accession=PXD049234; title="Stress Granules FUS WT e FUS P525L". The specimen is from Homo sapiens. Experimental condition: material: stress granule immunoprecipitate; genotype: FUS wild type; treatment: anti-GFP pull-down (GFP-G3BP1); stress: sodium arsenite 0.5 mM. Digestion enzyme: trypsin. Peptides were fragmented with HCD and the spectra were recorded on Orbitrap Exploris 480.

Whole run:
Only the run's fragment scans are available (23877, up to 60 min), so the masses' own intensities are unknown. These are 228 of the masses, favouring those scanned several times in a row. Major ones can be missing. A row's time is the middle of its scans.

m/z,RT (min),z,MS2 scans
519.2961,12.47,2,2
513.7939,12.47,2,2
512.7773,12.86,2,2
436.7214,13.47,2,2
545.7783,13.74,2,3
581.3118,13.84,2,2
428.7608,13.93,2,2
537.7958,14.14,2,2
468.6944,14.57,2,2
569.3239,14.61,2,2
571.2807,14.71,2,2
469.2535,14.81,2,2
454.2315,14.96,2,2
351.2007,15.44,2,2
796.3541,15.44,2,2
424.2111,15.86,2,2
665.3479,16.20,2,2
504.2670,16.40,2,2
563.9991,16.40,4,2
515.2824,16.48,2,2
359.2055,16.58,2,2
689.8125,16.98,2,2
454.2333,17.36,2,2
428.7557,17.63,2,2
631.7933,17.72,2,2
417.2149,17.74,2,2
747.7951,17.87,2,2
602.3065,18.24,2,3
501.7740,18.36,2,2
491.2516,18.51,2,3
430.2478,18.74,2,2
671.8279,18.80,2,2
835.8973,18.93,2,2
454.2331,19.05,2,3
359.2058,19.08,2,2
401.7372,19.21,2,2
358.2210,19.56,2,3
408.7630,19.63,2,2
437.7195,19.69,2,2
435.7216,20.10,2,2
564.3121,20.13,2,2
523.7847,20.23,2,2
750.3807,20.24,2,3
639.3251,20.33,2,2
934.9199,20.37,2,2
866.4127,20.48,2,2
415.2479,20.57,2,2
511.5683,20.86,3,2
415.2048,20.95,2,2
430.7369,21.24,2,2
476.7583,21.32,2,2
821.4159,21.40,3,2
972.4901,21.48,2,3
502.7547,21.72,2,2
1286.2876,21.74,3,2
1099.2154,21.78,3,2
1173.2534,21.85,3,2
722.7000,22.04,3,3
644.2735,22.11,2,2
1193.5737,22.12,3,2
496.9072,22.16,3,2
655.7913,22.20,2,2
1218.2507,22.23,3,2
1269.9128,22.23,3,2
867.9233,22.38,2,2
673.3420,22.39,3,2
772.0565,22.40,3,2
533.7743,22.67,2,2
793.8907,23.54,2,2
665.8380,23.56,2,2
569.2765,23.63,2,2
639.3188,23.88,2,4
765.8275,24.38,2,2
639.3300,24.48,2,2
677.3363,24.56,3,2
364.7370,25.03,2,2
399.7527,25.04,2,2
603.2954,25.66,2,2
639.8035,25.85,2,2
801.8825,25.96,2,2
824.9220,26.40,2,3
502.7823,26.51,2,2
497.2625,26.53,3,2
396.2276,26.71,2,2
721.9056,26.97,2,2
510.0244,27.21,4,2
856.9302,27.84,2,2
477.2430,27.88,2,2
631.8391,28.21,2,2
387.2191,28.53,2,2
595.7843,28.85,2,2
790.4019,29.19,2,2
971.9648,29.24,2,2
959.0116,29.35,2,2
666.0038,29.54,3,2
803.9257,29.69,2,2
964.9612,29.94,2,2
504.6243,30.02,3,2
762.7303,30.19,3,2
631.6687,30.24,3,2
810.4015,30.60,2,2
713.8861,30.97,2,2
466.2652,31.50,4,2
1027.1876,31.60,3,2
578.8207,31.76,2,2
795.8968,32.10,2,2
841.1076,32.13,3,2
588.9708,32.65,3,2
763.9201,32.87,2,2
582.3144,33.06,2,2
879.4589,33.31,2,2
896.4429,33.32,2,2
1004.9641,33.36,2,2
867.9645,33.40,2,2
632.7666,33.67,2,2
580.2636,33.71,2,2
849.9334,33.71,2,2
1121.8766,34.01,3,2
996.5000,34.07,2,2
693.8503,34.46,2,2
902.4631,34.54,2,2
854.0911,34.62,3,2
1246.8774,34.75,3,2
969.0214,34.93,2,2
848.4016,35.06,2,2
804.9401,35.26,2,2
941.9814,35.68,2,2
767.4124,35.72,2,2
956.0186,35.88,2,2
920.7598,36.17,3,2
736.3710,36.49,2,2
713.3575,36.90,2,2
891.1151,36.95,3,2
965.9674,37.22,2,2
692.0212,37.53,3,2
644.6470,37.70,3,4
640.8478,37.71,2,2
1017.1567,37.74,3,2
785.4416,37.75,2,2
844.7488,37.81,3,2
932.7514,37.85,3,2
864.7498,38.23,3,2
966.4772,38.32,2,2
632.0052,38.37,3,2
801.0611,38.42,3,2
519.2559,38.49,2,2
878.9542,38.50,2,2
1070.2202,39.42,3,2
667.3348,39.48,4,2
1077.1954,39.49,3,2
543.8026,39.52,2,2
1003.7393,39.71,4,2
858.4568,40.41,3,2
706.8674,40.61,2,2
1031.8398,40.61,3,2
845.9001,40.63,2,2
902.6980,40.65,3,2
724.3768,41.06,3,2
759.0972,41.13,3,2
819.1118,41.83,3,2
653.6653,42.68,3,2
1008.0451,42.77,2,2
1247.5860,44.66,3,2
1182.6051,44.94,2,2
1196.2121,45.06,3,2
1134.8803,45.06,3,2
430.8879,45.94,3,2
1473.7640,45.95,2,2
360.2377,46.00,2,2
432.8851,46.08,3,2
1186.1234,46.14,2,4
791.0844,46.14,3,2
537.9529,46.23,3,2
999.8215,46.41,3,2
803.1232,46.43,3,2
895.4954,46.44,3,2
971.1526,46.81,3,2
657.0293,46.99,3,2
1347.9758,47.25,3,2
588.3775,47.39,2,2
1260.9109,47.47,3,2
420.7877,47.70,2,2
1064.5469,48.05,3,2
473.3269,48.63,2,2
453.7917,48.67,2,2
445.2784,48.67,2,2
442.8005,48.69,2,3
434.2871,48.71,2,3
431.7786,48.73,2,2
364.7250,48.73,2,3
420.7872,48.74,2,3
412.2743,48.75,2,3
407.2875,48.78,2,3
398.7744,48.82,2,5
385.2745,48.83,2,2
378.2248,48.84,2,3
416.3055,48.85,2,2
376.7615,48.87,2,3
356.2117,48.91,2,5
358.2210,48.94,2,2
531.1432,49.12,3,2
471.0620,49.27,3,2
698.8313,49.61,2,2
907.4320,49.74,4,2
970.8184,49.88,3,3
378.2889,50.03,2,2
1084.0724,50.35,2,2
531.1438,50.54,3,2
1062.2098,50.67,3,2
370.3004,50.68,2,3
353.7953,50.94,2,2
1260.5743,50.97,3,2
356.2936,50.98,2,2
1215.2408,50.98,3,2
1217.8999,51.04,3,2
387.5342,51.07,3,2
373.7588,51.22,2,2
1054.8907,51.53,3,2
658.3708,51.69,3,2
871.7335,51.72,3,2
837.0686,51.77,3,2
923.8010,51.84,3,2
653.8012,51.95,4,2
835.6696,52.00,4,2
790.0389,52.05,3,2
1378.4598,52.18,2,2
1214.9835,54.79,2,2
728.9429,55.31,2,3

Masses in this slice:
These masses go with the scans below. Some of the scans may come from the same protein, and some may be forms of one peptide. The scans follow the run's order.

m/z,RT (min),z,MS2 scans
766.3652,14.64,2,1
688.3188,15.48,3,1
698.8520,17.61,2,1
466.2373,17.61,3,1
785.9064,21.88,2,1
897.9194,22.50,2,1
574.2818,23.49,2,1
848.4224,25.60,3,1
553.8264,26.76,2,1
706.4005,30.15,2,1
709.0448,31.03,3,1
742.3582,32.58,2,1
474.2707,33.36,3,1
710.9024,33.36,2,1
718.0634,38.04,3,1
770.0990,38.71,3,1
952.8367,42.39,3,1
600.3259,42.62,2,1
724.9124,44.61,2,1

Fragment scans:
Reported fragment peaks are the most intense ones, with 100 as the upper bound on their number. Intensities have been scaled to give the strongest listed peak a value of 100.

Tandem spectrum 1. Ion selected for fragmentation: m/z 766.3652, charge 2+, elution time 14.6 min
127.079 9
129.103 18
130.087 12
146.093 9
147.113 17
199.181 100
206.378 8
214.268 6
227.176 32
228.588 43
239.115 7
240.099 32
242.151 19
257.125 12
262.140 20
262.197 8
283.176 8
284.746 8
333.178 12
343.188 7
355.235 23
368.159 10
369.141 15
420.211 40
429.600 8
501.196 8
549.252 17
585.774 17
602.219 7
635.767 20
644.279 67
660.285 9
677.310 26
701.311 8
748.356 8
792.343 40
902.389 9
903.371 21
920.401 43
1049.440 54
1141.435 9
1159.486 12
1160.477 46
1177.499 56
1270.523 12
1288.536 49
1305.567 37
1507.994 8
Assignments: a2 at 199.181; y11-H2O++ at 644.279; y10 at 1177.499; y9 at 1049.440; y11-NH3 at 1288.536; y10-NH3 at 1160.477; y8 at 920.401; y4 at 420.211; y7 at 792.343; y11 at 1305.567; b2 at 227.176; y6 at 677.310; b3 at 355.235; y8-NH3 at 903.371; y2 at 262.140; internal-IQ at 242.151; y1-H2O at 129.103; y1 at 147.113; y5 at 549.252; y1-NH3 at 130.087; y10-H2O at 1159.486; y3 at 333.178; internal-QQ at 257.125; y6-NH3 at 660.285; y8-H2O at 902.389; y12-NH3++ at 701.311; internal-QEQD at 501.196
Proposed sequence: IIQQEQDQESADK (99%)

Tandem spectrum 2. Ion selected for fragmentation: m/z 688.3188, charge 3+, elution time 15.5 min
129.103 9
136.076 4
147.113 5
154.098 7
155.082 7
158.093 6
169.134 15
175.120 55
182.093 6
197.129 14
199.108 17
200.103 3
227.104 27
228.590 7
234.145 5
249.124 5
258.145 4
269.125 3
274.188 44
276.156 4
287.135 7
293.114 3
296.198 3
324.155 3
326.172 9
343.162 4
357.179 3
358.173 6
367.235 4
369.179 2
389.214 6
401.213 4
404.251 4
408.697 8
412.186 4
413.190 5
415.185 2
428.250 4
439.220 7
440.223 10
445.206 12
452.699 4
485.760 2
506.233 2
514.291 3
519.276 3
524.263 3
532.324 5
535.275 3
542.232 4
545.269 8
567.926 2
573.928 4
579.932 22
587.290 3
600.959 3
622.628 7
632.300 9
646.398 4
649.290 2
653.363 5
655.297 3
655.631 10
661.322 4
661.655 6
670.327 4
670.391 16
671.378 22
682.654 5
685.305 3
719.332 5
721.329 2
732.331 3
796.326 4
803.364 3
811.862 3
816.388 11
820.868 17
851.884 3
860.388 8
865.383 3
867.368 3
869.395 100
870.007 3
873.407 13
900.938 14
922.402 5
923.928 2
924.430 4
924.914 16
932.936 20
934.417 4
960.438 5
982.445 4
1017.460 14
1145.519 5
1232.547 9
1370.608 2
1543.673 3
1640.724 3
Assignments: y18++ at 869.395; y1 at 175.120; internal-PE at 227.104; y18+++ at 579.932; y17++ at 820.868; internal-PE-CO at 199.108; y19-H2O++ at 924.914; a2 at 169.134; b2 at 197.129; y11 at 1017.460; y9 at 873.407; y8 at 816.388; b3 at 326.172; y13 at 1232.547; y6 at 632.300; y8++ at 408.697; y5 at 545.269; y18-H2O++ at 860.388; y2-NH3 at 287.135; internal-GP at 155.082; y1-NH3 at 158.093; y7 at 719.332; y10 at 960.438; y12 at 1145.519; y20++ at 982.445; y3 at 401.213; y20+++ at 655.297; y17-H2O++ at 811.862; y17 at 1640.724; y16 at 1543.673; y14++ at 685.305; internal-PEP at 324.155; internal-PPSSH at 506.233; internal-PPSS at 369.179
Proposed sequence: VPEPPSSHSQGSGPSSGSPER (99%)

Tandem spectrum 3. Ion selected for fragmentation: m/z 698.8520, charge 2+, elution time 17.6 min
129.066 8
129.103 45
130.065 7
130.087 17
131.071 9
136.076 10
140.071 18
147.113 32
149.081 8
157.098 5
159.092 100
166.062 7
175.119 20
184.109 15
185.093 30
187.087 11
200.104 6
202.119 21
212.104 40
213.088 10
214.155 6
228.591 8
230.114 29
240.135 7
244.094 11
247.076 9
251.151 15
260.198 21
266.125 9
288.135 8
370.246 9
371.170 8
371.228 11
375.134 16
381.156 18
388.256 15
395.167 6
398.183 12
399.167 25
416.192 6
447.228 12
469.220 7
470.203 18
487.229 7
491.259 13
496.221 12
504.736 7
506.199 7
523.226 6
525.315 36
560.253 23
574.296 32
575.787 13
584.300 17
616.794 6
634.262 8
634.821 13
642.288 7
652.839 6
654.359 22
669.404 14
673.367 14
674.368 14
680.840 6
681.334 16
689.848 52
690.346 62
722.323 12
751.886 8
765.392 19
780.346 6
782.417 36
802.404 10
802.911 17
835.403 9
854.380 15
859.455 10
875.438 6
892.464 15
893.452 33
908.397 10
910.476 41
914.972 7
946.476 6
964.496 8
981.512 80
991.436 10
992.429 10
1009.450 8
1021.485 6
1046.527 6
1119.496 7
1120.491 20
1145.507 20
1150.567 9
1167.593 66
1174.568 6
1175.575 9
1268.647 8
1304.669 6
Assignments: imm W at 159.092; y8 at 981.512; y9 at 1167.593; parent-NH3++ at 690.346; parent-H2O++ at 689.848; y1-H2O at 129.103; y7 at 910.476; b2-H2O at 212.104; y6 at 782.417; y4 at 525.315; y7-NH3 at 893.452; y1 at 147.113; b2 at 230.114; b3-NH3 at 399.167; b9-H2O++ at 560.253; y5 at 654.359; a2 at 202.119; y2 at 260.198; b9-NH3 at 1120.491; y6-NH3 at 765.392; b4-NH3 at 470.203; y1-NH3 at 130.087; y9++ at 584.300; y3 at 388.256; b7-H2O at 854.380; y7-H2O at 892.464; y10++ at 634.821; y8++ at 491.259; y9-NH3++ at 575.787; b3-H2O at 398.183; y7-NH3++ at 447.228; b8-H2O++ at 496.221; y3-NH3 at 371.228; b8-NH3 at 992.429; b8-H2O at 991.436; b2-NH3 at 213.088; y9-NH3 at 1150.567; internal-HQ at 266.125; y3-H2O at 370.246; b8 at 1009.450; internal-TW at 288.135; y10 at 1268.647; b4 at 487.229; b4-H2O at 469.220; b9-H2O at 1119.496; b3 at 416.192; internal-AQ at 200.104; internal-QEH at 395.167; internal-QQEH at 523.226; b10-H2O++ at 616.794
Proposed sequence: QTWAQQEHQLK (99%)
Probably co-isolated: MDQITAQKEEDKVGGTPSR, charge 3, m/z 697.34; its peaks: y1 at 175.119; b2 at 247.076; b3 at 375.134; y6 at 574.296; y7 at 673.367; y11 at 1174.568

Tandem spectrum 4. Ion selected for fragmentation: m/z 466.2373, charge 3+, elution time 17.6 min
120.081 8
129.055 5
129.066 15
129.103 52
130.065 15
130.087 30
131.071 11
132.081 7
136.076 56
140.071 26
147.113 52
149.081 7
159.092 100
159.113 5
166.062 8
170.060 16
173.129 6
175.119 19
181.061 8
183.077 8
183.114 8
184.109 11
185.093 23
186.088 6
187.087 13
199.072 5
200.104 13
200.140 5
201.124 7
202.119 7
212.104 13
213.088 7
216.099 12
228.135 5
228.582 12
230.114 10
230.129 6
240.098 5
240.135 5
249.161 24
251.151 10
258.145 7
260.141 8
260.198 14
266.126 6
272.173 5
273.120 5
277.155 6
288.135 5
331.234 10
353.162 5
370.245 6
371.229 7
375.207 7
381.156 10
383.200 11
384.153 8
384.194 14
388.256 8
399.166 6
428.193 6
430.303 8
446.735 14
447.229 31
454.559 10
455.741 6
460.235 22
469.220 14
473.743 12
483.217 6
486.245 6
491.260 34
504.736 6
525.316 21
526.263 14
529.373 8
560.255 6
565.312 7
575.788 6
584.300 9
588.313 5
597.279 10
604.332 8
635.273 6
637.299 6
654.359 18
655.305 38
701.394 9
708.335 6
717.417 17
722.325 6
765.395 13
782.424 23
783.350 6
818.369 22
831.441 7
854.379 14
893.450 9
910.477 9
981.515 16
The same neutral mass as scan 3, in a different charge state and at about the same time. The peaks in common include that scan's y3, y4, y5, y6, y7, y8, y8++ and y9++.
Assignments: imm W at 159.092; y1 at 147.113; y1-H2O at 129.103; y8++ at 491.260; y7-NH3++ at 447.229; y1-NH3 at 130.087; y6 at 782.424; parent-H2O+++ at 460.235; y4 at 525.316; y5 at 654.359; y8 at 981.515; y2 at 260.198; b7-H2O at 854.379; y7-H2O++ at 446.735; b4-H2O at 469.220; internal-AQ at 200.104; b2-H2O at 212.104; y6-NH3 at 765.395; y6-NH3++ at 383.200; b2 at 230.114; b5-H2O at 597.279; y7-NH3 at 893.450; y7 at 910.477; y9++ at 584.300; y3 at 388.256; internal-TW-CO at 260.141; b2-NH3 at 213.088; y3-NH3 at 371.229; a2 at 202.119; internal-HQ at 266.126; b3-NH3 at 399.166; y9-NH3++ at 575.788; b9-H2O++ at 560.255; y7++ at 455.741; y3-H2O at 370.245; internal-TW at 288.135
Proposed sequence: QTWAQQEHQLK (99%)

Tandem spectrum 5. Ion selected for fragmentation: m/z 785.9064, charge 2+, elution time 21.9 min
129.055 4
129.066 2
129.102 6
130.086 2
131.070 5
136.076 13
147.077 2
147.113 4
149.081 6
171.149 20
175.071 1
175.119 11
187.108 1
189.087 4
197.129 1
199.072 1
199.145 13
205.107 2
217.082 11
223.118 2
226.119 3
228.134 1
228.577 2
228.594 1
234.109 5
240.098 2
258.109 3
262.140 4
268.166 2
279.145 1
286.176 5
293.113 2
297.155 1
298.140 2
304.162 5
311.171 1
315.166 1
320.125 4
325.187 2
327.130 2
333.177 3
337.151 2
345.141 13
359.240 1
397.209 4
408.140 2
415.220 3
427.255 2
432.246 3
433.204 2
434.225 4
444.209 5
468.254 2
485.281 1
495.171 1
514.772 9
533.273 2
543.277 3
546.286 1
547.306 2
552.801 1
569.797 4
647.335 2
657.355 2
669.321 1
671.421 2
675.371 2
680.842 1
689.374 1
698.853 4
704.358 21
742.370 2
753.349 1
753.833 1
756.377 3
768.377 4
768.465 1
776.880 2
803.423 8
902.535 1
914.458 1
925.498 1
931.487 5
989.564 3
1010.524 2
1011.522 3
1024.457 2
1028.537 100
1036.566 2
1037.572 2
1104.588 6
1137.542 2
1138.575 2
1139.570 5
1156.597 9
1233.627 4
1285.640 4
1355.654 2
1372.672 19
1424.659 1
Assignments: y9 at 1028.537; y6 at 704.358; a2 at 171.149; y12 at 1372.672; internal-SEQ at 345.141; b2 at 199.145; internal-SE at 217.082; y1 at 175.119; y9++ at 514.772; y10 at 1156.597; y7 at 803.423; internal-VSEQ at 444.209; y10-NH3 at 1139.570; y8 at 931.487; b3 at 286.176; y2 at 304.162; b4-H2O at 397.209; internal-SE-CO at 189.087; y11 at 1285.640; y10-H2O++ at 569.797; internal-QP at 226.119; b5 at 543.277; b4 at 415.220; internal-EQ at 258.109; y12-NH3 at 1355.654; y5 at 647.335; y3 at 433.204; internal-PQV at 325.187; internal-SEQ-H2O at 327.130; y9-H2O at 1010.524; internal-EQ-H2O at 240.098; b3-H2O at 268.166; y8-NH3 at 914.458; y4 at 546.286; internal-SE-H2O at 199.072; internal-QV at 228.134; internal-VS at 187.108
Proposed sequence: VVSEQPQVGTLEER (99%)

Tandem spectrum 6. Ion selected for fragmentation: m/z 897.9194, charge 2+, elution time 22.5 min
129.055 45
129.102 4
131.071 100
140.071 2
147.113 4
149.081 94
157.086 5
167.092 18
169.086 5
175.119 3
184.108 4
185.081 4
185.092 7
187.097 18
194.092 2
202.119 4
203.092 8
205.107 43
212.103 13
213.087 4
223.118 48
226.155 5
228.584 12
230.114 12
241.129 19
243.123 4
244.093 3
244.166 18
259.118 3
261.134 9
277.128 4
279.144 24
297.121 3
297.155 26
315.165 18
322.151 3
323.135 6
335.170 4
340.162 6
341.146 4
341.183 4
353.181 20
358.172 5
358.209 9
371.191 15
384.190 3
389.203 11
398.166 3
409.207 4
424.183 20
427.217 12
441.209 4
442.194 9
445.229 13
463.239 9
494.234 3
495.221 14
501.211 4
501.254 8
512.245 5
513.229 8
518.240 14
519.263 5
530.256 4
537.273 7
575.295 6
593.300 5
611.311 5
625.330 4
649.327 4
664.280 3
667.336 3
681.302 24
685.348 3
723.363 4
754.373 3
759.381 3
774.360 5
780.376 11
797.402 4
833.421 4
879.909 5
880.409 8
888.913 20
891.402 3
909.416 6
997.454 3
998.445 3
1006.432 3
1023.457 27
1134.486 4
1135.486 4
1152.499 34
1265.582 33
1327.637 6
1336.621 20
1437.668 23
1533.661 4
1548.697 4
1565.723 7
Assignments: y9 at 1152.499; y10 at 1265.582; y8 at 1023.457; y5 at 681.302; y12 at 1437.668; y11 at 1336.621; parent-H2O++ at 888.913; y2 at 244.166; y4 at 518.240; b2-H2O at 212.103; b2 at 230.114; y6 at 780.376; b4-NH3 at 442.194; y3 at 358.209; b5-NH3 at 513.229; y13 at 1565.723; y7 at 909.416; b3-H2O at 340.162; y2-H2O at 226.155; b5-H2O at 512.245; y13-H2O++ at 774.360; b3 at 358.172; b13-H2O at 1533.661; b2-NH3 at 213.087; y1-H2O at 129.102; y9-H2O isotope at 1135.486; b3-NH3 at 341.146; b4-H2O at 441.209; y13-NH3 at 1548.697; a2 at 202.119; b6-H2O at 625.330; y3-NH3 at 341.183; y9-H2O at 1134.486; b5 at 530.256; y1 at 147.113; y4-NH3 at 501.211; b9-H2O at 997.454; y8-NH3 at 1006.432; b9-NH3 at 998.445; b7-H2O at 754.373; y7-H2O at 891.402; y5-NH3 at 664.280
Proposed sequence: QTQTALENEVYC[Carbamidomethyl]NPK (99%)

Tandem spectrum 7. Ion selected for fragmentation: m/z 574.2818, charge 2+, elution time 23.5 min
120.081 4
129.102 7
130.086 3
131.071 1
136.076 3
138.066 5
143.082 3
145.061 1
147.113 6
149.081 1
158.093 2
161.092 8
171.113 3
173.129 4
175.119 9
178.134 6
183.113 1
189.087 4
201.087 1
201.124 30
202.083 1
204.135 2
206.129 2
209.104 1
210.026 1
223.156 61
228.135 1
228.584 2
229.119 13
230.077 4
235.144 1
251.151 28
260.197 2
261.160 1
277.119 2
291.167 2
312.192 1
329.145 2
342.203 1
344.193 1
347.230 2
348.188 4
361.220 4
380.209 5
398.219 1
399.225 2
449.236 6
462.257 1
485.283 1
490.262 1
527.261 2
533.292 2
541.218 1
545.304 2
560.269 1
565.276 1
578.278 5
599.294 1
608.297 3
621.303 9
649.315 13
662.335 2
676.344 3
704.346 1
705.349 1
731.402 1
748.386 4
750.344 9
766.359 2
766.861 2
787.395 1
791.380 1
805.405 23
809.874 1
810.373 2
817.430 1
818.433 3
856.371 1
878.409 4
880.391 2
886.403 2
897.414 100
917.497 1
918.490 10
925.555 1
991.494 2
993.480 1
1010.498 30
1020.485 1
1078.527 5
Assignments: y7 at 897.414; a2 at 223.156; y8 at 1010.498; b2 at 251.151; y6 at 750.344; y1 at 175.119; y5 at 621.303; b3-H2O at 380.209; y3 at 361.220; imm F at 120.081; y1-NH3 at 158.093; y7-NH3 at 880.391; b4 at 527.261; internal-FE at 277.119; parent-H2O++ at 565.276; b3 at 398.219; y4 at 490.262; y3-NH3 at 344.193; y8-NH3 at 993.480; internal-IF at 261.160; b7-H2O at 856.371
Proposed sequence: HIFEMESVR (99%)

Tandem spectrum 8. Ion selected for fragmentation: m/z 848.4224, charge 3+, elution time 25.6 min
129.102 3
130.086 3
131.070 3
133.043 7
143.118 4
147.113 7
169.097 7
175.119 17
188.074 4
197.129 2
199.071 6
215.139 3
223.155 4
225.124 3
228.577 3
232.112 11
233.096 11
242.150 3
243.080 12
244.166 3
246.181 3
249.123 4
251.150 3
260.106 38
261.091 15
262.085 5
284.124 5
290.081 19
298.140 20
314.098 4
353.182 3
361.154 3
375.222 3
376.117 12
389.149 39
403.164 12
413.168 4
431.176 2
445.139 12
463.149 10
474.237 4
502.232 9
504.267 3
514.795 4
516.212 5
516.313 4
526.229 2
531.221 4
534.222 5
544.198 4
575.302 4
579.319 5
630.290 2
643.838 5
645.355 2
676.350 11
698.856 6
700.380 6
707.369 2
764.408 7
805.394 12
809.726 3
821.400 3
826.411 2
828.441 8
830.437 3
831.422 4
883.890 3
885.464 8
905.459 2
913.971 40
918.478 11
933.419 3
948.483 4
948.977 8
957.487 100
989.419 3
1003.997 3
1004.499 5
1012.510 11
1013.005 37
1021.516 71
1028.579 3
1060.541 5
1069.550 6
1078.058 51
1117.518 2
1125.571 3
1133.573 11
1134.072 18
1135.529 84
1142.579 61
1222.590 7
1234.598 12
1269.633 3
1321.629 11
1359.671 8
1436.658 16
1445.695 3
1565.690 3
Assignments: y16++ at 957.487; y17++ at 1021.516; y19++ at 1142.579; y18++ at 1078.058; y15++ at 913.971; b3 at 389.149; b2 at 260.106; y17-NH3++ at 1013.005; internal-C[Carbamidomethyl]E at 290.081; y19-NH3++ at 1134.072; y1 at 175.119; internal-C[Carbamidomethyl]EL at 403.164; a2 at 232.112; y17-H2O++ at 1012.510; y19-H2O++ at 1133.573; b4 at 502.232; y14++ at 885.464; y16-NH3++ at 948.977; y13++ at 828.441; y12++ at 764.408; imm C(cam) at 133.043; y20++ at 1222.590; y18-NH3++ at 1069.550; y11++ at 700.380; y10++ at 643.838; y9++ at 579.319; internal-C[Carbamidomethyl]E-CO at 262.085; y8++ at 514.795; a4 at 474.237; internal-C[Carbamidomethyl]ELQ at 531.221; y4 at 516.313; y16-H2O++ at 948.483; internal-LQ at 242.150; y8 at 1028.579; a3 at 361.154; y10-NH3 at 1269.633; b5 at 630.290; y15-NH3++ at 905.459; y5 at 645.355
Proposed sequence: VC[Carbamidomethyl]ELQSGNQQLEEQRVELVER (99%)
Probably co-isolated: MEDSVGC[Carbamidomethyl]LETAEEVK, charge 2, m/z 848.87; its peaks: y1 at 147.113; y2 at 246.181; b2 at 261.091; y3 at 375.222; b3 at 376.117; b4 at 463.149; y4 at 504.267; y5 at 575.302; y6 at 676.350; y7 at 805.394; y8 at 918.478; y10 at 1135.529; y11 at 1234.598; y12 at 1321.629; y13 at 1436.658; y14 at 1565.690

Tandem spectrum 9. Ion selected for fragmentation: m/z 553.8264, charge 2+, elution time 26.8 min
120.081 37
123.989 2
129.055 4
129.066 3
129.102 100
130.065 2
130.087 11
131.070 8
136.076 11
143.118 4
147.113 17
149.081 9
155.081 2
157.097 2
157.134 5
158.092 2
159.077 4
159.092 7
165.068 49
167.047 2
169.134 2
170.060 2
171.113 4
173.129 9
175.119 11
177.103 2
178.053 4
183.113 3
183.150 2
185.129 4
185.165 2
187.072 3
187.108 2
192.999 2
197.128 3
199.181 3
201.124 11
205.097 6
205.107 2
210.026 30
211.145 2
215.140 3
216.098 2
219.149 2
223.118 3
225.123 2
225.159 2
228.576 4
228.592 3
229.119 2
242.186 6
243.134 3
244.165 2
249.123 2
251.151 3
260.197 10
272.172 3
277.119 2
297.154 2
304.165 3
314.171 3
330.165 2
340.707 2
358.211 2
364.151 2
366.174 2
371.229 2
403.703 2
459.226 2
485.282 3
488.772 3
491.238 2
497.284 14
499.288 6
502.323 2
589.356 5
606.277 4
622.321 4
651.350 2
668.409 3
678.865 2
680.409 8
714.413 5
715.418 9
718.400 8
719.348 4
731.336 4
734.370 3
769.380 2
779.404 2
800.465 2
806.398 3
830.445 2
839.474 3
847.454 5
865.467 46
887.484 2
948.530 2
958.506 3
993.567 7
Assignments: y1-H2O at 129.102; y7 at 865.467; imm F at 120.081; y1 at 147.113; y8++ at 497.284; y1-NH3 at 130.087; y2 at 260.197; y8 at 993.567; b2 at 242.186; y5 at 589.356; b7 at 847.454; y8-NH3++ at 488.772; y3-H2O at 371.229; internal-FES at 364.151; b2-NH3 at 225.159; internal-ESL at 330.165; y4 at 502.323
Proposed sequence: IKFESLEIK (99%)

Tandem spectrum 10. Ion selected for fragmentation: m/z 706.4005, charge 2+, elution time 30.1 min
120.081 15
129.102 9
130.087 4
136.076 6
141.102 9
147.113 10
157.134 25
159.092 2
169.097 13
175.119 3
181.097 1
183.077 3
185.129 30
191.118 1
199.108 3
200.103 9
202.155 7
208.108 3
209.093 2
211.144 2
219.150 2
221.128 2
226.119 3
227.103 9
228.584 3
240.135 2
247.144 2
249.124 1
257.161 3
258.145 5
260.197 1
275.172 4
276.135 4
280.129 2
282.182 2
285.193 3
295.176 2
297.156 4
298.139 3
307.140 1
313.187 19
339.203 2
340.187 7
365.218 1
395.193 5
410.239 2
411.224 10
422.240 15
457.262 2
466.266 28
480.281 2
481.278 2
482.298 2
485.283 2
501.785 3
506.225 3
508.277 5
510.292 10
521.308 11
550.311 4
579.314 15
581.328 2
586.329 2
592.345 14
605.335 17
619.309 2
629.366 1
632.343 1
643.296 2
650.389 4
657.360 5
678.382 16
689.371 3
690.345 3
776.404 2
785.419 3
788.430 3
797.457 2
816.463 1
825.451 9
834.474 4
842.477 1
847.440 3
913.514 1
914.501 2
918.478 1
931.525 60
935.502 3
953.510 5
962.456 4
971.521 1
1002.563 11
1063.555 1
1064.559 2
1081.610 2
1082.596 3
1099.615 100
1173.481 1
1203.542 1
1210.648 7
Assignments: y10 at 1099.615; y8 at 931.525; b2 at 185.129; y8++ at 466.266; a2 at 157.134; b3 at 313.187; y11-H2O++ at 605.335; y3 at 422.240; internal-PAPELA at 579.314; imm F at 120.081; y5 at 592.345; internal-PA at 169.097; y9 at 1002.563; y4 at 521.308; y1 at 147.113; internal-APEL at 411.224; internal-PELAV at 510.292; internal-PA-CO at 141.102; internal-AQ at 200.103; y1-H2O at 129.102; internal-PE at 227.103; internal-PEL at 340.187; y11-NH3 at 1210.648; internal-PELAVF at 657.360; internal-PAPE at 395.193; y2-NH3 at 258.145; internal-PAPEL at 508.277; y1-NH3 at 130.087; y2 at 275.172; internal-AQP at 297.156; internal-FQ at 276.135; y7 at 834.474; y10++ at 550.311; a3 at 285.193; b7-NH3 at 690.345; internal-PE-CO at 199.108; y9++ at 501.785; y2-H2O at 257.161; internal-QP at 226.119; y10-NH3 at 1082.596; internal-APE at 298.139; y10-H2O at 1081.610; y8-H2O++ at 457.262; internal-PE-H2O at 209.093; b5 at 481.278; internal-VF-CO at 219.150; b4 at 410.239; b3-H2O at 295.176; internal-VF at 247.144; y8-NH3 at 914.501; internal-APE-H2O at 280.129; y7-H2O at 816.463; y8-H2O at 913.514
Proposed sequence: LAQPAPELAVFQK (99%)

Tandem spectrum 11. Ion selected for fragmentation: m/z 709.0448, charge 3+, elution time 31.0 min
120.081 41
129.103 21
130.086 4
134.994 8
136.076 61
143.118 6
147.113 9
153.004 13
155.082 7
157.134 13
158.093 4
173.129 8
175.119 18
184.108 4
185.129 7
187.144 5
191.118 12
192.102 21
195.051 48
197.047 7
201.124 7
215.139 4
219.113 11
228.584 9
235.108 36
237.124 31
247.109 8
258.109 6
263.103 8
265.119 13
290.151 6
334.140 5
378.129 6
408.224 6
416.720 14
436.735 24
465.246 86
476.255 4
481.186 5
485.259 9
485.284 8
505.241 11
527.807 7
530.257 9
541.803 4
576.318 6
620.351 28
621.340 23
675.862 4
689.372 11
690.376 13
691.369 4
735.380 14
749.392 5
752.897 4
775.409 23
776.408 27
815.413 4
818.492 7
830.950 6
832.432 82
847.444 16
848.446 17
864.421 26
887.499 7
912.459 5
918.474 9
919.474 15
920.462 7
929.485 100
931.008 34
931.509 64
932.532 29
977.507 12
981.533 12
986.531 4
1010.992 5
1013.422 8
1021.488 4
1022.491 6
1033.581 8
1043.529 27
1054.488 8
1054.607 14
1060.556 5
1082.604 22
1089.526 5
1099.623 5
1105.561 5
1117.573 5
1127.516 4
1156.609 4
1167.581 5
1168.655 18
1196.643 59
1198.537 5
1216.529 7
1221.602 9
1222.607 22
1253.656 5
Assignments: y8 at 929.485; y8++ at 465.246; y7 at 832.432; y17++ isotope at 931.509; imm Y at 136.076; b11 at 1196.643; imm F at 120.081; internal-DF-CO at 235.108; y17++ at 931.008; a2 at 237.124; y5 at 620.351; y9 at 1043.529; b8++ at 436.735; b5 at 621.340; b7 at 775.409; b10 at 1082.604; y1 at 175.119; a11 at 1168.655; b17++ at 919.474; y6 at 735.380; a10 at 1054.607; y7++ at 416.720; b2 at 265.119; y18++ at 981.533; b9++ at 485.259; internal-SL-CO at 173.129; b2-H2O at 247.109; internal-DF at 263.103; internal-SL at 201.124; internal-PG at 155.082; y16++ at 887.499; y15++ at 830.950; internal-PGPPLN at 576.318; b3-H2O at 334.140; y8-NH3 at 912.459; y11 at 1253.656; y10 at 1156.609; b10++ at 541.803; y1-NH3 at 158.093; y12++ at 675.862; y7-NH3 at 815.413; b9-H2O++ at 476.255; y14++ at 752.897
Proposed sequence: YTSLRPGPPLNPPDFQGLR (99%)

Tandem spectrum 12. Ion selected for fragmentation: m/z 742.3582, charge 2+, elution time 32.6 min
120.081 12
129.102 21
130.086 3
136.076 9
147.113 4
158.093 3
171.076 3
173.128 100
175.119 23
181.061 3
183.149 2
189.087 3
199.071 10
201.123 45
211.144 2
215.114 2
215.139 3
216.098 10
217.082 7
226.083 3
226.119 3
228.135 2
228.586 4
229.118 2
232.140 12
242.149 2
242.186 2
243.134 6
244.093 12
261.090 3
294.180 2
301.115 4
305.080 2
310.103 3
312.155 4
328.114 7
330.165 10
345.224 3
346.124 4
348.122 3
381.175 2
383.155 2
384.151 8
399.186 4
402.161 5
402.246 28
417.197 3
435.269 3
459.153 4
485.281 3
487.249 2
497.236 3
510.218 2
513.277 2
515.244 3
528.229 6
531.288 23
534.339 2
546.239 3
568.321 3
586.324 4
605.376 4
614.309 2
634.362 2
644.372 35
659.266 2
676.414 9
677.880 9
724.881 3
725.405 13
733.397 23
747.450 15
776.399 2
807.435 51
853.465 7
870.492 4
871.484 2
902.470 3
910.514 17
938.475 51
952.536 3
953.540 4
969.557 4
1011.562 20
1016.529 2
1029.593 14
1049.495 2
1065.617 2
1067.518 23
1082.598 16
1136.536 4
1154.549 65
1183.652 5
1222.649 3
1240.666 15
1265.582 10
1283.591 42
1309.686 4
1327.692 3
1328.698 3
Assignments: a2 at 173.128; y10 at 1154.549; y8 at 938.475; y7 at 807.435; b2 at 201.123; y11 at 1283.591; y6 at 644.372; y4 at 402.246; y9 at 1067.518; y1 at 175.119; y5 at 531.288; y2 at 232.140; b3 at 330.165; y11-H2O at 1265.582; internal-ES-H2O at 199.071; imm Y at 136.076; internal-ES at 217.082; internal-ESE-H2O at 328.114; b5-H2O at 528.229; internal-LE at 243.134; b4-H2O at 399.186; y10-H2O at 1136.536; internal-ESE at 346.124; b3-H2O at 312.155; internal-LE-CO at 215.139; internal-ES-CO at 189.087; b4 at 417.197; internal-SEM at 348.122; y1-NH3 at 158.093; y3 at 345.224; internal-EM at 261.090; b5 at 546.239; y5-H2O at 513.277; y2-NH3 at 215.114; b6-H2O at 659.266; internal-GLG at 228.135
Proposed sequence: SLESEMYLEGLGR (99%)

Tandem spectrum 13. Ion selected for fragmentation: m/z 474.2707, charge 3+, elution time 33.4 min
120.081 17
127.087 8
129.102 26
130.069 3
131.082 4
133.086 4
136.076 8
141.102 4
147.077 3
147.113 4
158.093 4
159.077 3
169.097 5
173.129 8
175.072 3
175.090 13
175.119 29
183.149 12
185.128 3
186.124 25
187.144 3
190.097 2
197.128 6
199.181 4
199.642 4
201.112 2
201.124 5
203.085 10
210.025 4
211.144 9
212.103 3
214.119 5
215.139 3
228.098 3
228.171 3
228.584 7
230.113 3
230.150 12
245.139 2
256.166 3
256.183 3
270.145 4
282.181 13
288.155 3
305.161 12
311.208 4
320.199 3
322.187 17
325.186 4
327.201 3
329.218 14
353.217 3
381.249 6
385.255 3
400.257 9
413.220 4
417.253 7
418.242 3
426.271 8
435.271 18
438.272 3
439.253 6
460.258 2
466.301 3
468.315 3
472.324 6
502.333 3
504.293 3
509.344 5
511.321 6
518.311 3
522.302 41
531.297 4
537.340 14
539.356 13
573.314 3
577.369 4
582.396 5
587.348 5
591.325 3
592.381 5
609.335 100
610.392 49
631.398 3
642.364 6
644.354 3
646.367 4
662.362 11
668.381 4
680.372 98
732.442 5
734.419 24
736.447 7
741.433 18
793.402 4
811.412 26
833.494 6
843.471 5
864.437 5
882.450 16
Assignments: y5 at 609.335; y6 at 680.372; b6 at 610.392; y4 at 522.302; y1 at 175.119; y7 at 811.412; b7 at 741.433; y3 at 435.271; imm F at 120.081; y2 at 322.187; y8 at 882.450; b3 at 329.218; internal-AM-CO at 175.090; b5 at 539.356; internal-PLA at 282.181; y2-NH3 at 305.161; b2 at 230.150; internal-PL-CO at 183.149; y6-H2O at 662.362; internal-AM at 203.085; internal-PL at 211.144; internal-SL-CO at 173.129; b4 at 426.271; internal-VP at 197.128; internal-VPLA at 381.249; y8-H2O at 864.437; internal-SL at 201.124; b6-H2O at 592.381; a6 at 582.396; y7-H2O at 793.402; internal-PLAM at 413.220; internal-AS-CO at 131.082; y1-NH3 at 158.093; b3-H2O at 311.208; internal-SSL-H2O at 270.145; y5-H2O at 591.325; internal-SS at 175.072; internal-SS-CO at 147.077; y3-NH3 at 418.242; internal-KV at 228.171; internal-AS at 159.077; internal-LA at 185.128; internal-SSL at 288.155; y4-H2O at 504.293
Proposed sequence: TKVPLAMASSLFR (99%)

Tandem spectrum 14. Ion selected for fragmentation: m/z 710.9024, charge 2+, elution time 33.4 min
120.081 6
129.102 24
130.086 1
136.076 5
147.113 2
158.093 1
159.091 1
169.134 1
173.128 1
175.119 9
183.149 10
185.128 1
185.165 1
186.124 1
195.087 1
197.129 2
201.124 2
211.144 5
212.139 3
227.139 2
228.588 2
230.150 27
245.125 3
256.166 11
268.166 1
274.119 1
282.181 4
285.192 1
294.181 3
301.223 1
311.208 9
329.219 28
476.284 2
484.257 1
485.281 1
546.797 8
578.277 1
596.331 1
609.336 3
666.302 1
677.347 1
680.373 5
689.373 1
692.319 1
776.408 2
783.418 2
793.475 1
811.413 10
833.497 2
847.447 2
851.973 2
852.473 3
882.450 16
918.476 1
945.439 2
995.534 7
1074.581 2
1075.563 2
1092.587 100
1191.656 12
The same neutral mass as scan 13, at another charge and at about the same time. The peaks in common include scan 13's b2, b3, y1, y5, y6, y7 and y8.
Assignments: y10 at 1092.587; b3 at 329.219; b2 at 230.150; y8 at 882.450; y11 at 1191.656; internal-PL-CO at 183.149; y7 at 811.413; b3-H2O at 311.208; y1 at 175.119; y10++ at 546.797; y9 at 995.534; imm F at 120.081; y6 at 680.373; internal-PL at 211.144; internal-PLA at 282.181; b2-H2O at 212.139; y5 at 609.336; internal-SL at 201.124; y10-NH3 at 1075.563; internal-VP at 197.129; y10-H2O at 1074.581; internal-VP-CO at 169.134; y1-NH3 at 158.093; internal-PLAMA at 484.257; y11++ at 596.331; internal-SL-CO at 173.128; internal-LA at 185.128; a3 at 301.223
Proposed sequence: TKVPLAMASSLFR (99%)

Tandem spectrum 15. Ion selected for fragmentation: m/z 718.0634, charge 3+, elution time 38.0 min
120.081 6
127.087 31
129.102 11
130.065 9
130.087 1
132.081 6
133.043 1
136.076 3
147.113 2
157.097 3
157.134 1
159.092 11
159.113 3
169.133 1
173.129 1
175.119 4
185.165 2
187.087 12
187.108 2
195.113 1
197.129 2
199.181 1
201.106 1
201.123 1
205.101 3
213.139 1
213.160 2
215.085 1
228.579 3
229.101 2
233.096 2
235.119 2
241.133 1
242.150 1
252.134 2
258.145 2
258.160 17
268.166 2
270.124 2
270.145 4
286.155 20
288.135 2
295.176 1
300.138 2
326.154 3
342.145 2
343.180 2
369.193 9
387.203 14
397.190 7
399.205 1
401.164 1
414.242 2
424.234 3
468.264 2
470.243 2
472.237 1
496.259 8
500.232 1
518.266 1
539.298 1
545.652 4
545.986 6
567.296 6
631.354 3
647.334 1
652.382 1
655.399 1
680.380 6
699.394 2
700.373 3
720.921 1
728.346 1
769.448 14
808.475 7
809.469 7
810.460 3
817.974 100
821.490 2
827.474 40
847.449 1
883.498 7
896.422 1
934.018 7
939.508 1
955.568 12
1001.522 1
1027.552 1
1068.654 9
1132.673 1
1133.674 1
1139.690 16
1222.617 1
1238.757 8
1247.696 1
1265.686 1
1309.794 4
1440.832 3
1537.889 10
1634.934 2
Assignments: y7 at 827.474; b2 at 286.155; a2 at 258.160; y10 at 1139.690; b3 at 387.203; y14++ at 769.448; y8 at 955.568; imm W at 159.092; y14 at 1537.889; y9 at 1068.654; b3-H2O at 369.193; internal-PPMAV at 496.259; y11 at 1238.757; y7-H2O at 809.469; y17++ at 934.018; y16++ at 883.498; internal-PPMA at 397.190; internal-PPMAVA at 567.296; y1 at 175.119; y12 at 1309.794; internal-MPP at 326.154; y13 at 1440.832; internal-TM-CO at 205.101; y5 at 631.354; internal-TM at 233.096; internal-PV at 197.129; internal-VL-CO at 185.165; internal-WT at 288.135; internal-PMA at 300.138; internal-VL at 213.160; internal-MP at 229.101; y7++ at 414.242; internal-WT-H2O at 270.124; internal-PMAVA at 470.243; internal-MP-CO at 201.106; y12++ at 655.399; internal-LQ at 242.150; b8-H2O at 896.422; internal-PV-CO at 169.133; y13++ at 720.921; y4 at 518.266; b4-H2O at 500.232; internal-PP at 195.113; internal-TM-H2O at 215.085; internal-PMAV at 399.205
Proposed sequence: VWTMPPMAVALKPVLQQSR (99%)

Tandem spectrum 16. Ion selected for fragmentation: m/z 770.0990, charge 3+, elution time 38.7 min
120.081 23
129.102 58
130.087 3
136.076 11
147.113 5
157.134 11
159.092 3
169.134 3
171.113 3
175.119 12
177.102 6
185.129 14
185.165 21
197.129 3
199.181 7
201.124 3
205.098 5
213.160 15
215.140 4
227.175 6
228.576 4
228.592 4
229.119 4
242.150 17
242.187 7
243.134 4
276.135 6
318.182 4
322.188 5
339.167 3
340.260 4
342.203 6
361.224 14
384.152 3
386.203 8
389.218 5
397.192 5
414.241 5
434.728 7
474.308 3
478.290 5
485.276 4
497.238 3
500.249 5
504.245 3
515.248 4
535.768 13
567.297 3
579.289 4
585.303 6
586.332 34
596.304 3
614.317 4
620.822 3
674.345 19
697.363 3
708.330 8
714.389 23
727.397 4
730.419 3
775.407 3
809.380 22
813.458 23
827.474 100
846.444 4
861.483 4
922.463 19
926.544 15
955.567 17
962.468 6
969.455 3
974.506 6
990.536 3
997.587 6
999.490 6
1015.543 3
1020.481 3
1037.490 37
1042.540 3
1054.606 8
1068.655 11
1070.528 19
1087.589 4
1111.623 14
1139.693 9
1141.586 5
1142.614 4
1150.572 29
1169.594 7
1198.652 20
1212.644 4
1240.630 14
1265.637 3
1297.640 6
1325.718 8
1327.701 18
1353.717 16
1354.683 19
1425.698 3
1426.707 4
Compared with scan 15, this peptide measures about 156.11 Da heavier. Recurring here: that scan's y1, y7, y7++, y8, y9 and y10.
Assignments: y7 at 827.474; b2-NH3++ at 120.081; b5 at 674.345; b9 at 1070.528; y8 at 955.567; internal-AVA at 242.150; b12 at 1353.717; b11 at 1240.630; b9++ at 535.768; y1 at 175.119; y9 at 1068.655; y10 at 1139.693; a12 at 1325.718; b6++ at 386.203; b7++ at 434.728; b10 at 1169.594; b8 at 999.490; b10++ at 585.303; internal-PPMA at 397.192; b8++ at 500.249; y8++ at 478.290; y7++ at 414.241; a11 at 1212.644; imm W at 159.092; internal-PPMAVA at 567.297; b11++ at 620.822; a9 at 1042.540; y6 at 730.419
Proposed sequence: RVWTMPPMAVALKPVLQQSR (99%)

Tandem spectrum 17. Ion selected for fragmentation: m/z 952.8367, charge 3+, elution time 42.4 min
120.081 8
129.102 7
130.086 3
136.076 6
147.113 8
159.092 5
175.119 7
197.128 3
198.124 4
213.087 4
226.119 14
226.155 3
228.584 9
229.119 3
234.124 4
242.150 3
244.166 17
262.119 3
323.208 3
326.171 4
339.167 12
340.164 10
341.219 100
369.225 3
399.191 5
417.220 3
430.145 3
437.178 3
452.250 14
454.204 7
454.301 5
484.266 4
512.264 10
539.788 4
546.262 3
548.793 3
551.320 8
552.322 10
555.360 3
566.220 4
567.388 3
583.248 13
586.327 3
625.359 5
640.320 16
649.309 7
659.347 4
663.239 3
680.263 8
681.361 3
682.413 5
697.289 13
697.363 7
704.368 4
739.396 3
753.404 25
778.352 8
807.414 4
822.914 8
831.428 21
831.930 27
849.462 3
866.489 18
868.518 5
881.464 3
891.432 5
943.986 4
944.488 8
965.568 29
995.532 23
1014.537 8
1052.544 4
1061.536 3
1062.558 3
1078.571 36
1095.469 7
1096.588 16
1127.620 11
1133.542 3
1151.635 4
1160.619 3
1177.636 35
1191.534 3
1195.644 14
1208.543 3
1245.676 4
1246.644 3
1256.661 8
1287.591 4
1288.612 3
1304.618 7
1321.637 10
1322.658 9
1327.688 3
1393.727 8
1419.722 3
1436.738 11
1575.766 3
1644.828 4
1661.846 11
Assignments: y3 at 341.219; b9-H2O at 1078.571; b10-H2O at 1177.636; y9 at 965.568; y15++ isotope at 831.930; b6 at 753.404; b8 at 995.532; y15++ at 831.428; b7 at 866.489; y2 at 244.166; b5 at 640.320; b9 at 1096.588; internal-PQ at 226.119; b10 at 1195.644; internal-PQNNE at 583.248; internal-PQNNEN at 697.289; y15 at 1661.846; y13 at 1436.738; internal-PQN at 340.164; b4 at 512.264; imm F at 120.081; y15-NH3++ at 822.914; y1 at 147.113; y1-H2O at 129.102; internal-PQNN at 454.204; y8 at 868.518; y4 at 454.301; internal-PSVDLL at 625.359; y6 at 682.413; internal-PQ-CO at 198.124; b9-H2O++ at 539.788; y19++ at 1052.544; y15-NH3 at 1644.828; a4 at 484.266; a2 at 234.124; b9++ at 548.793; y2-H2O at 226.155; y5 at 567.388; y1-NH3 at 130.086; internal-VP at 197.128; y13-NH3 at 1419.722; y3-H2O at 323.208; internal-QL at 242.150; b7-NH3 at 849.462; internal-DL at 229.119; b2 at 262.119
Proposed sequence: NFLHQLLETVPQNNENPSVDLLPPK (99%)

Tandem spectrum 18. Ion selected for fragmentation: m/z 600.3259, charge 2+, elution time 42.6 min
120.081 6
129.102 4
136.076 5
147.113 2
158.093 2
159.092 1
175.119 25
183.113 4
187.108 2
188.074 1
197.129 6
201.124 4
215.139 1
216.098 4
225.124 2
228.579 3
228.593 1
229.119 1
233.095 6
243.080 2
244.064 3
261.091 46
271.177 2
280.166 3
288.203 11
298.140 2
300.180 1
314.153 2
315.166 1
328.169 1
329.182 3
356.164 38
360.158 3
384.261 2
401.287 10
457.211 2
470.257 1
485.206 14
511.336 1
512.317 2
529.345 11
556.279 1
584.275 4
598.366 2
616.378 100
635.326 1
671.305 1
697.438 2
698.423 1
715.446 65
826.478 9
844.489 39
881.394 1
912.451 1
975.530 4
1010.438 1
Assignments: y5 at 616.378; y6 at 715.446; internal-ME at 261.091; y7 at 844.489; b3 at 356.164; y1 at 175.119; b4 at 485.206; y4 at 529.345; y2 at 288.203; y3 at 401.287; y7-H2O at 826.478; a2 at 197.129; internal-ME-CO at 233.095; internal-SQ at 216.098; internal-EV-CO at 201.124; y8 at 975.530; b5 at 584.275; internal-MEV at 360.158; internal-SQL at 329.182; y1-NH3 at 158.093; a4 at 457.211; b2 at 225.124; y6-H2O at 697.438; y2-NH3 at 271.177; y5-H2O at 598.366; y4-NH3 at 512.317; internal-ME-H2O at 243.080; y3-NH3 at 384.261; internal-VS at 187.108; y6-NH3 at 698.423; y4-H2O at 511.336; a5 at 556.279; b8 at 912.451; y5-NH3++ at 300.180; internal-EV at 229.119; a3 at 328.169; internal-VSQ at 315.166; b6 at 671.305
Proposed sequence: [Gln->pyro-Glu]-QLMEVSQLLR (99%)

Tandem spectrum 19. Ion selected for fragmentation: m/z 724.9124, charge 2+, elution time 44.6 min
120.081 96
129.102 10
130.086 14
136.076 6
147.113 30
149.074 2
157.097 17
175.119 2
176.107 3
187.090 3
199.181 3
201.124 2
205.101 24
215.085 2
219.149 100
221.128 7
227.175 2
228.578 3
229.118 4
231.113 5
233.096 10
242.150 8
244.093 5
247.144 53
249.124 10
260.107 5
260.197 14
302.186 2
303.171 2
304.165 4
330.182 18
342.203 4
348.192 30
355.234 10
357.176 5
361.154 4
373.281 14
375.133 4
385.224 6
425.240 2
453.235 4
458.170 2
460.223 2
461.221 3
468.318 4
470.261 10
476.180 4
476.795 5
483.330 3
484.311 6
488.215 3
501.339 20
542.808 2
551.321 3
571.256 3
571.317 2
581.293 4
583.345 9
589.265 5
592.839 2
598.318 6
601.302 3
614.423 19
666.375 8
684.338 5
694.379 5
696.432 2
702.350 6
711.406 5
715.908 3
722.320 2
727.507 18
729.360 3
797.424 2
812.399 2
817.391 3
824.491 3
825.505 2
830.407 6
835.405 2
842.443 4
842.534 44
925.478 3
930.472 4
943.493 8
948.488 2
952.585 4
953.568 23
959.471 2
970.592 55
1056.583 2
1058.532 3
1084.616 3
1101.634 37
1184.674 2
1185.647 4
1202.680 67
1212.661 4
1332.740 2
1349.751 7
Assignments: a2 at 219.149; imm F at 120.081; y10 at 1202.680; y8 at 970.592; b2 at 247.144; y7 at 842.534; y9 at 1101.634; b3 at 348.192; y1 at 147.113; internal-TM-CO at 205.101; y8-NH3 at 953.568; y4 at 501.339; y5 at 614.423; b3-H2O at 330.182; y6 at 727.507; y3 at 373.281; y1-NH3 at 130.086; y2 at 260.197; internal-FT at 249.124; internal-QDLL at 470.261; internal-TM at 233.096; y1-H2O at 129.102; internal-LLQ at 355.234; y11-H2O++ at 666.375; internal-LQ at 242.150; y11 at 1349.751; internal-FT-CO at 221.128; y4-NH3 at 484.311; internal-FT-H2O at 231.113; internal-QDL at 357.176; internal-MQ at 260.107; internal-QD at 244.093; y8-H2O++ at 476.795; internal-MQD at 375.133; y8-H2O at 952.585; internal-TMQD at 476.180; y10-NH3 at 1185.647; b8-H2O at 930.472; internal-TMQ at 361.154; internal-DLL at 342.203; internal-LLQL at 468.318; internal-DL at 229.118; y4-H2O at 483.330; b9-H2O at 1058.532; b7-H2O at 817.391; parent-H2O++ at 715.908; internal-MQDL at 488.215; y9++ at 551.321; internal-LL-CO at 199.181; y9-NH3 at 1084.616; b4-H2O at 461.221; y9-NH3++ at 542.808; y10-H2O at 1184.674; internal-DL-CO at 201.124; b6 at 722.320; internal-TM-H2O at 215.085; b7 at 835.405; internal-LL at 227.175; b8 at 948.488; y7-NH3 at 825.505; y10-H2O++ at 592.839
Proposed sequence: VFTMQDLLQLIK (99%)

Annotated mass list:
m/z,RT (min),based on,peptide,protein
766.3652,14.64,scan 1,IIQQEQDQESADK,OFD1
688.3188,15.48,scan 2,VPEPPSSHSQGSGPSSGSPER,CNTROB
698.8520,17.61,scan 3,QTWAQQEHQLK,CNTROB
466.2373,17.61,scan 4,QTWAQQEHQLK,CNTROB
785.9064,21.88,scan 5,VVSEQPQVGTLEER,OFD1
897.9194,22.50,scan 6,QTQTALENEVYC[Carbamidomethyl]NPK,OFD1
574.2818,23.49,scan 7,HIFEMESVR,CNTROB
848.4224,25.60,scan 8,VC[Carbamidomethyl]ELQSGNQQLEEQRVELVER,CNTROB
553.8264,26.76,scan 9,IKFESLEIK,OFD1
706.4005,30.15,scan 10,LAQPAPELAVFQK,OFD1
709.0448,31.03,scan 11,YTSLRPGPPLNPPDFQGLR,CNTROB
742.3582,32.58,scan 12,SLESEMYLEGLGR,OFD1
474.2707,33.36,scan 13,TKVPLAMASSLFR,CNTROB
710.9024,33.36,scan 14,TKVPLAMASSLFR,CNTROB
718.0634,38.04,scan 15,VWTMPPMAVALKPVLQQSR,CNTROB
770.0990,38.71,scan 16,RVWTMPPMAVALKPVLQQSR,CNTROB
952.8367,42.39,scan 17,NFLHQLLETVPQNNENPSVDLLPPK,CNTROB
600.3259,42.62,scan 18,[Gln->pyro-Glu]-QLMEVSQLLR,CNTROB
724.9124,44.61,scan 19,VFTMQDLLQLIK,OFD1

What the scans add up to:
- Scans 1, 5, 6, 9, 10, 12 and 19: 7 peptides of Centriole and centriolar satellite protein OFD1 (OFD1, O75665). These scans cover residues 105-116, 191-199, 472-484, 548-562, 697-710, 745-757 and 964-976 of its 1012 residues.
- Scans 2, 3, 4, 7, 8, 11, 13, 14, 15, 16, 17 and 18: 10 peptides of Centrobin (CNTROB, Q8N137). These scans cover residues 95-103, 169-187, 360-370, 532-552, 598-617, 711-735, 760-793 and 803-812 of its 903 residues.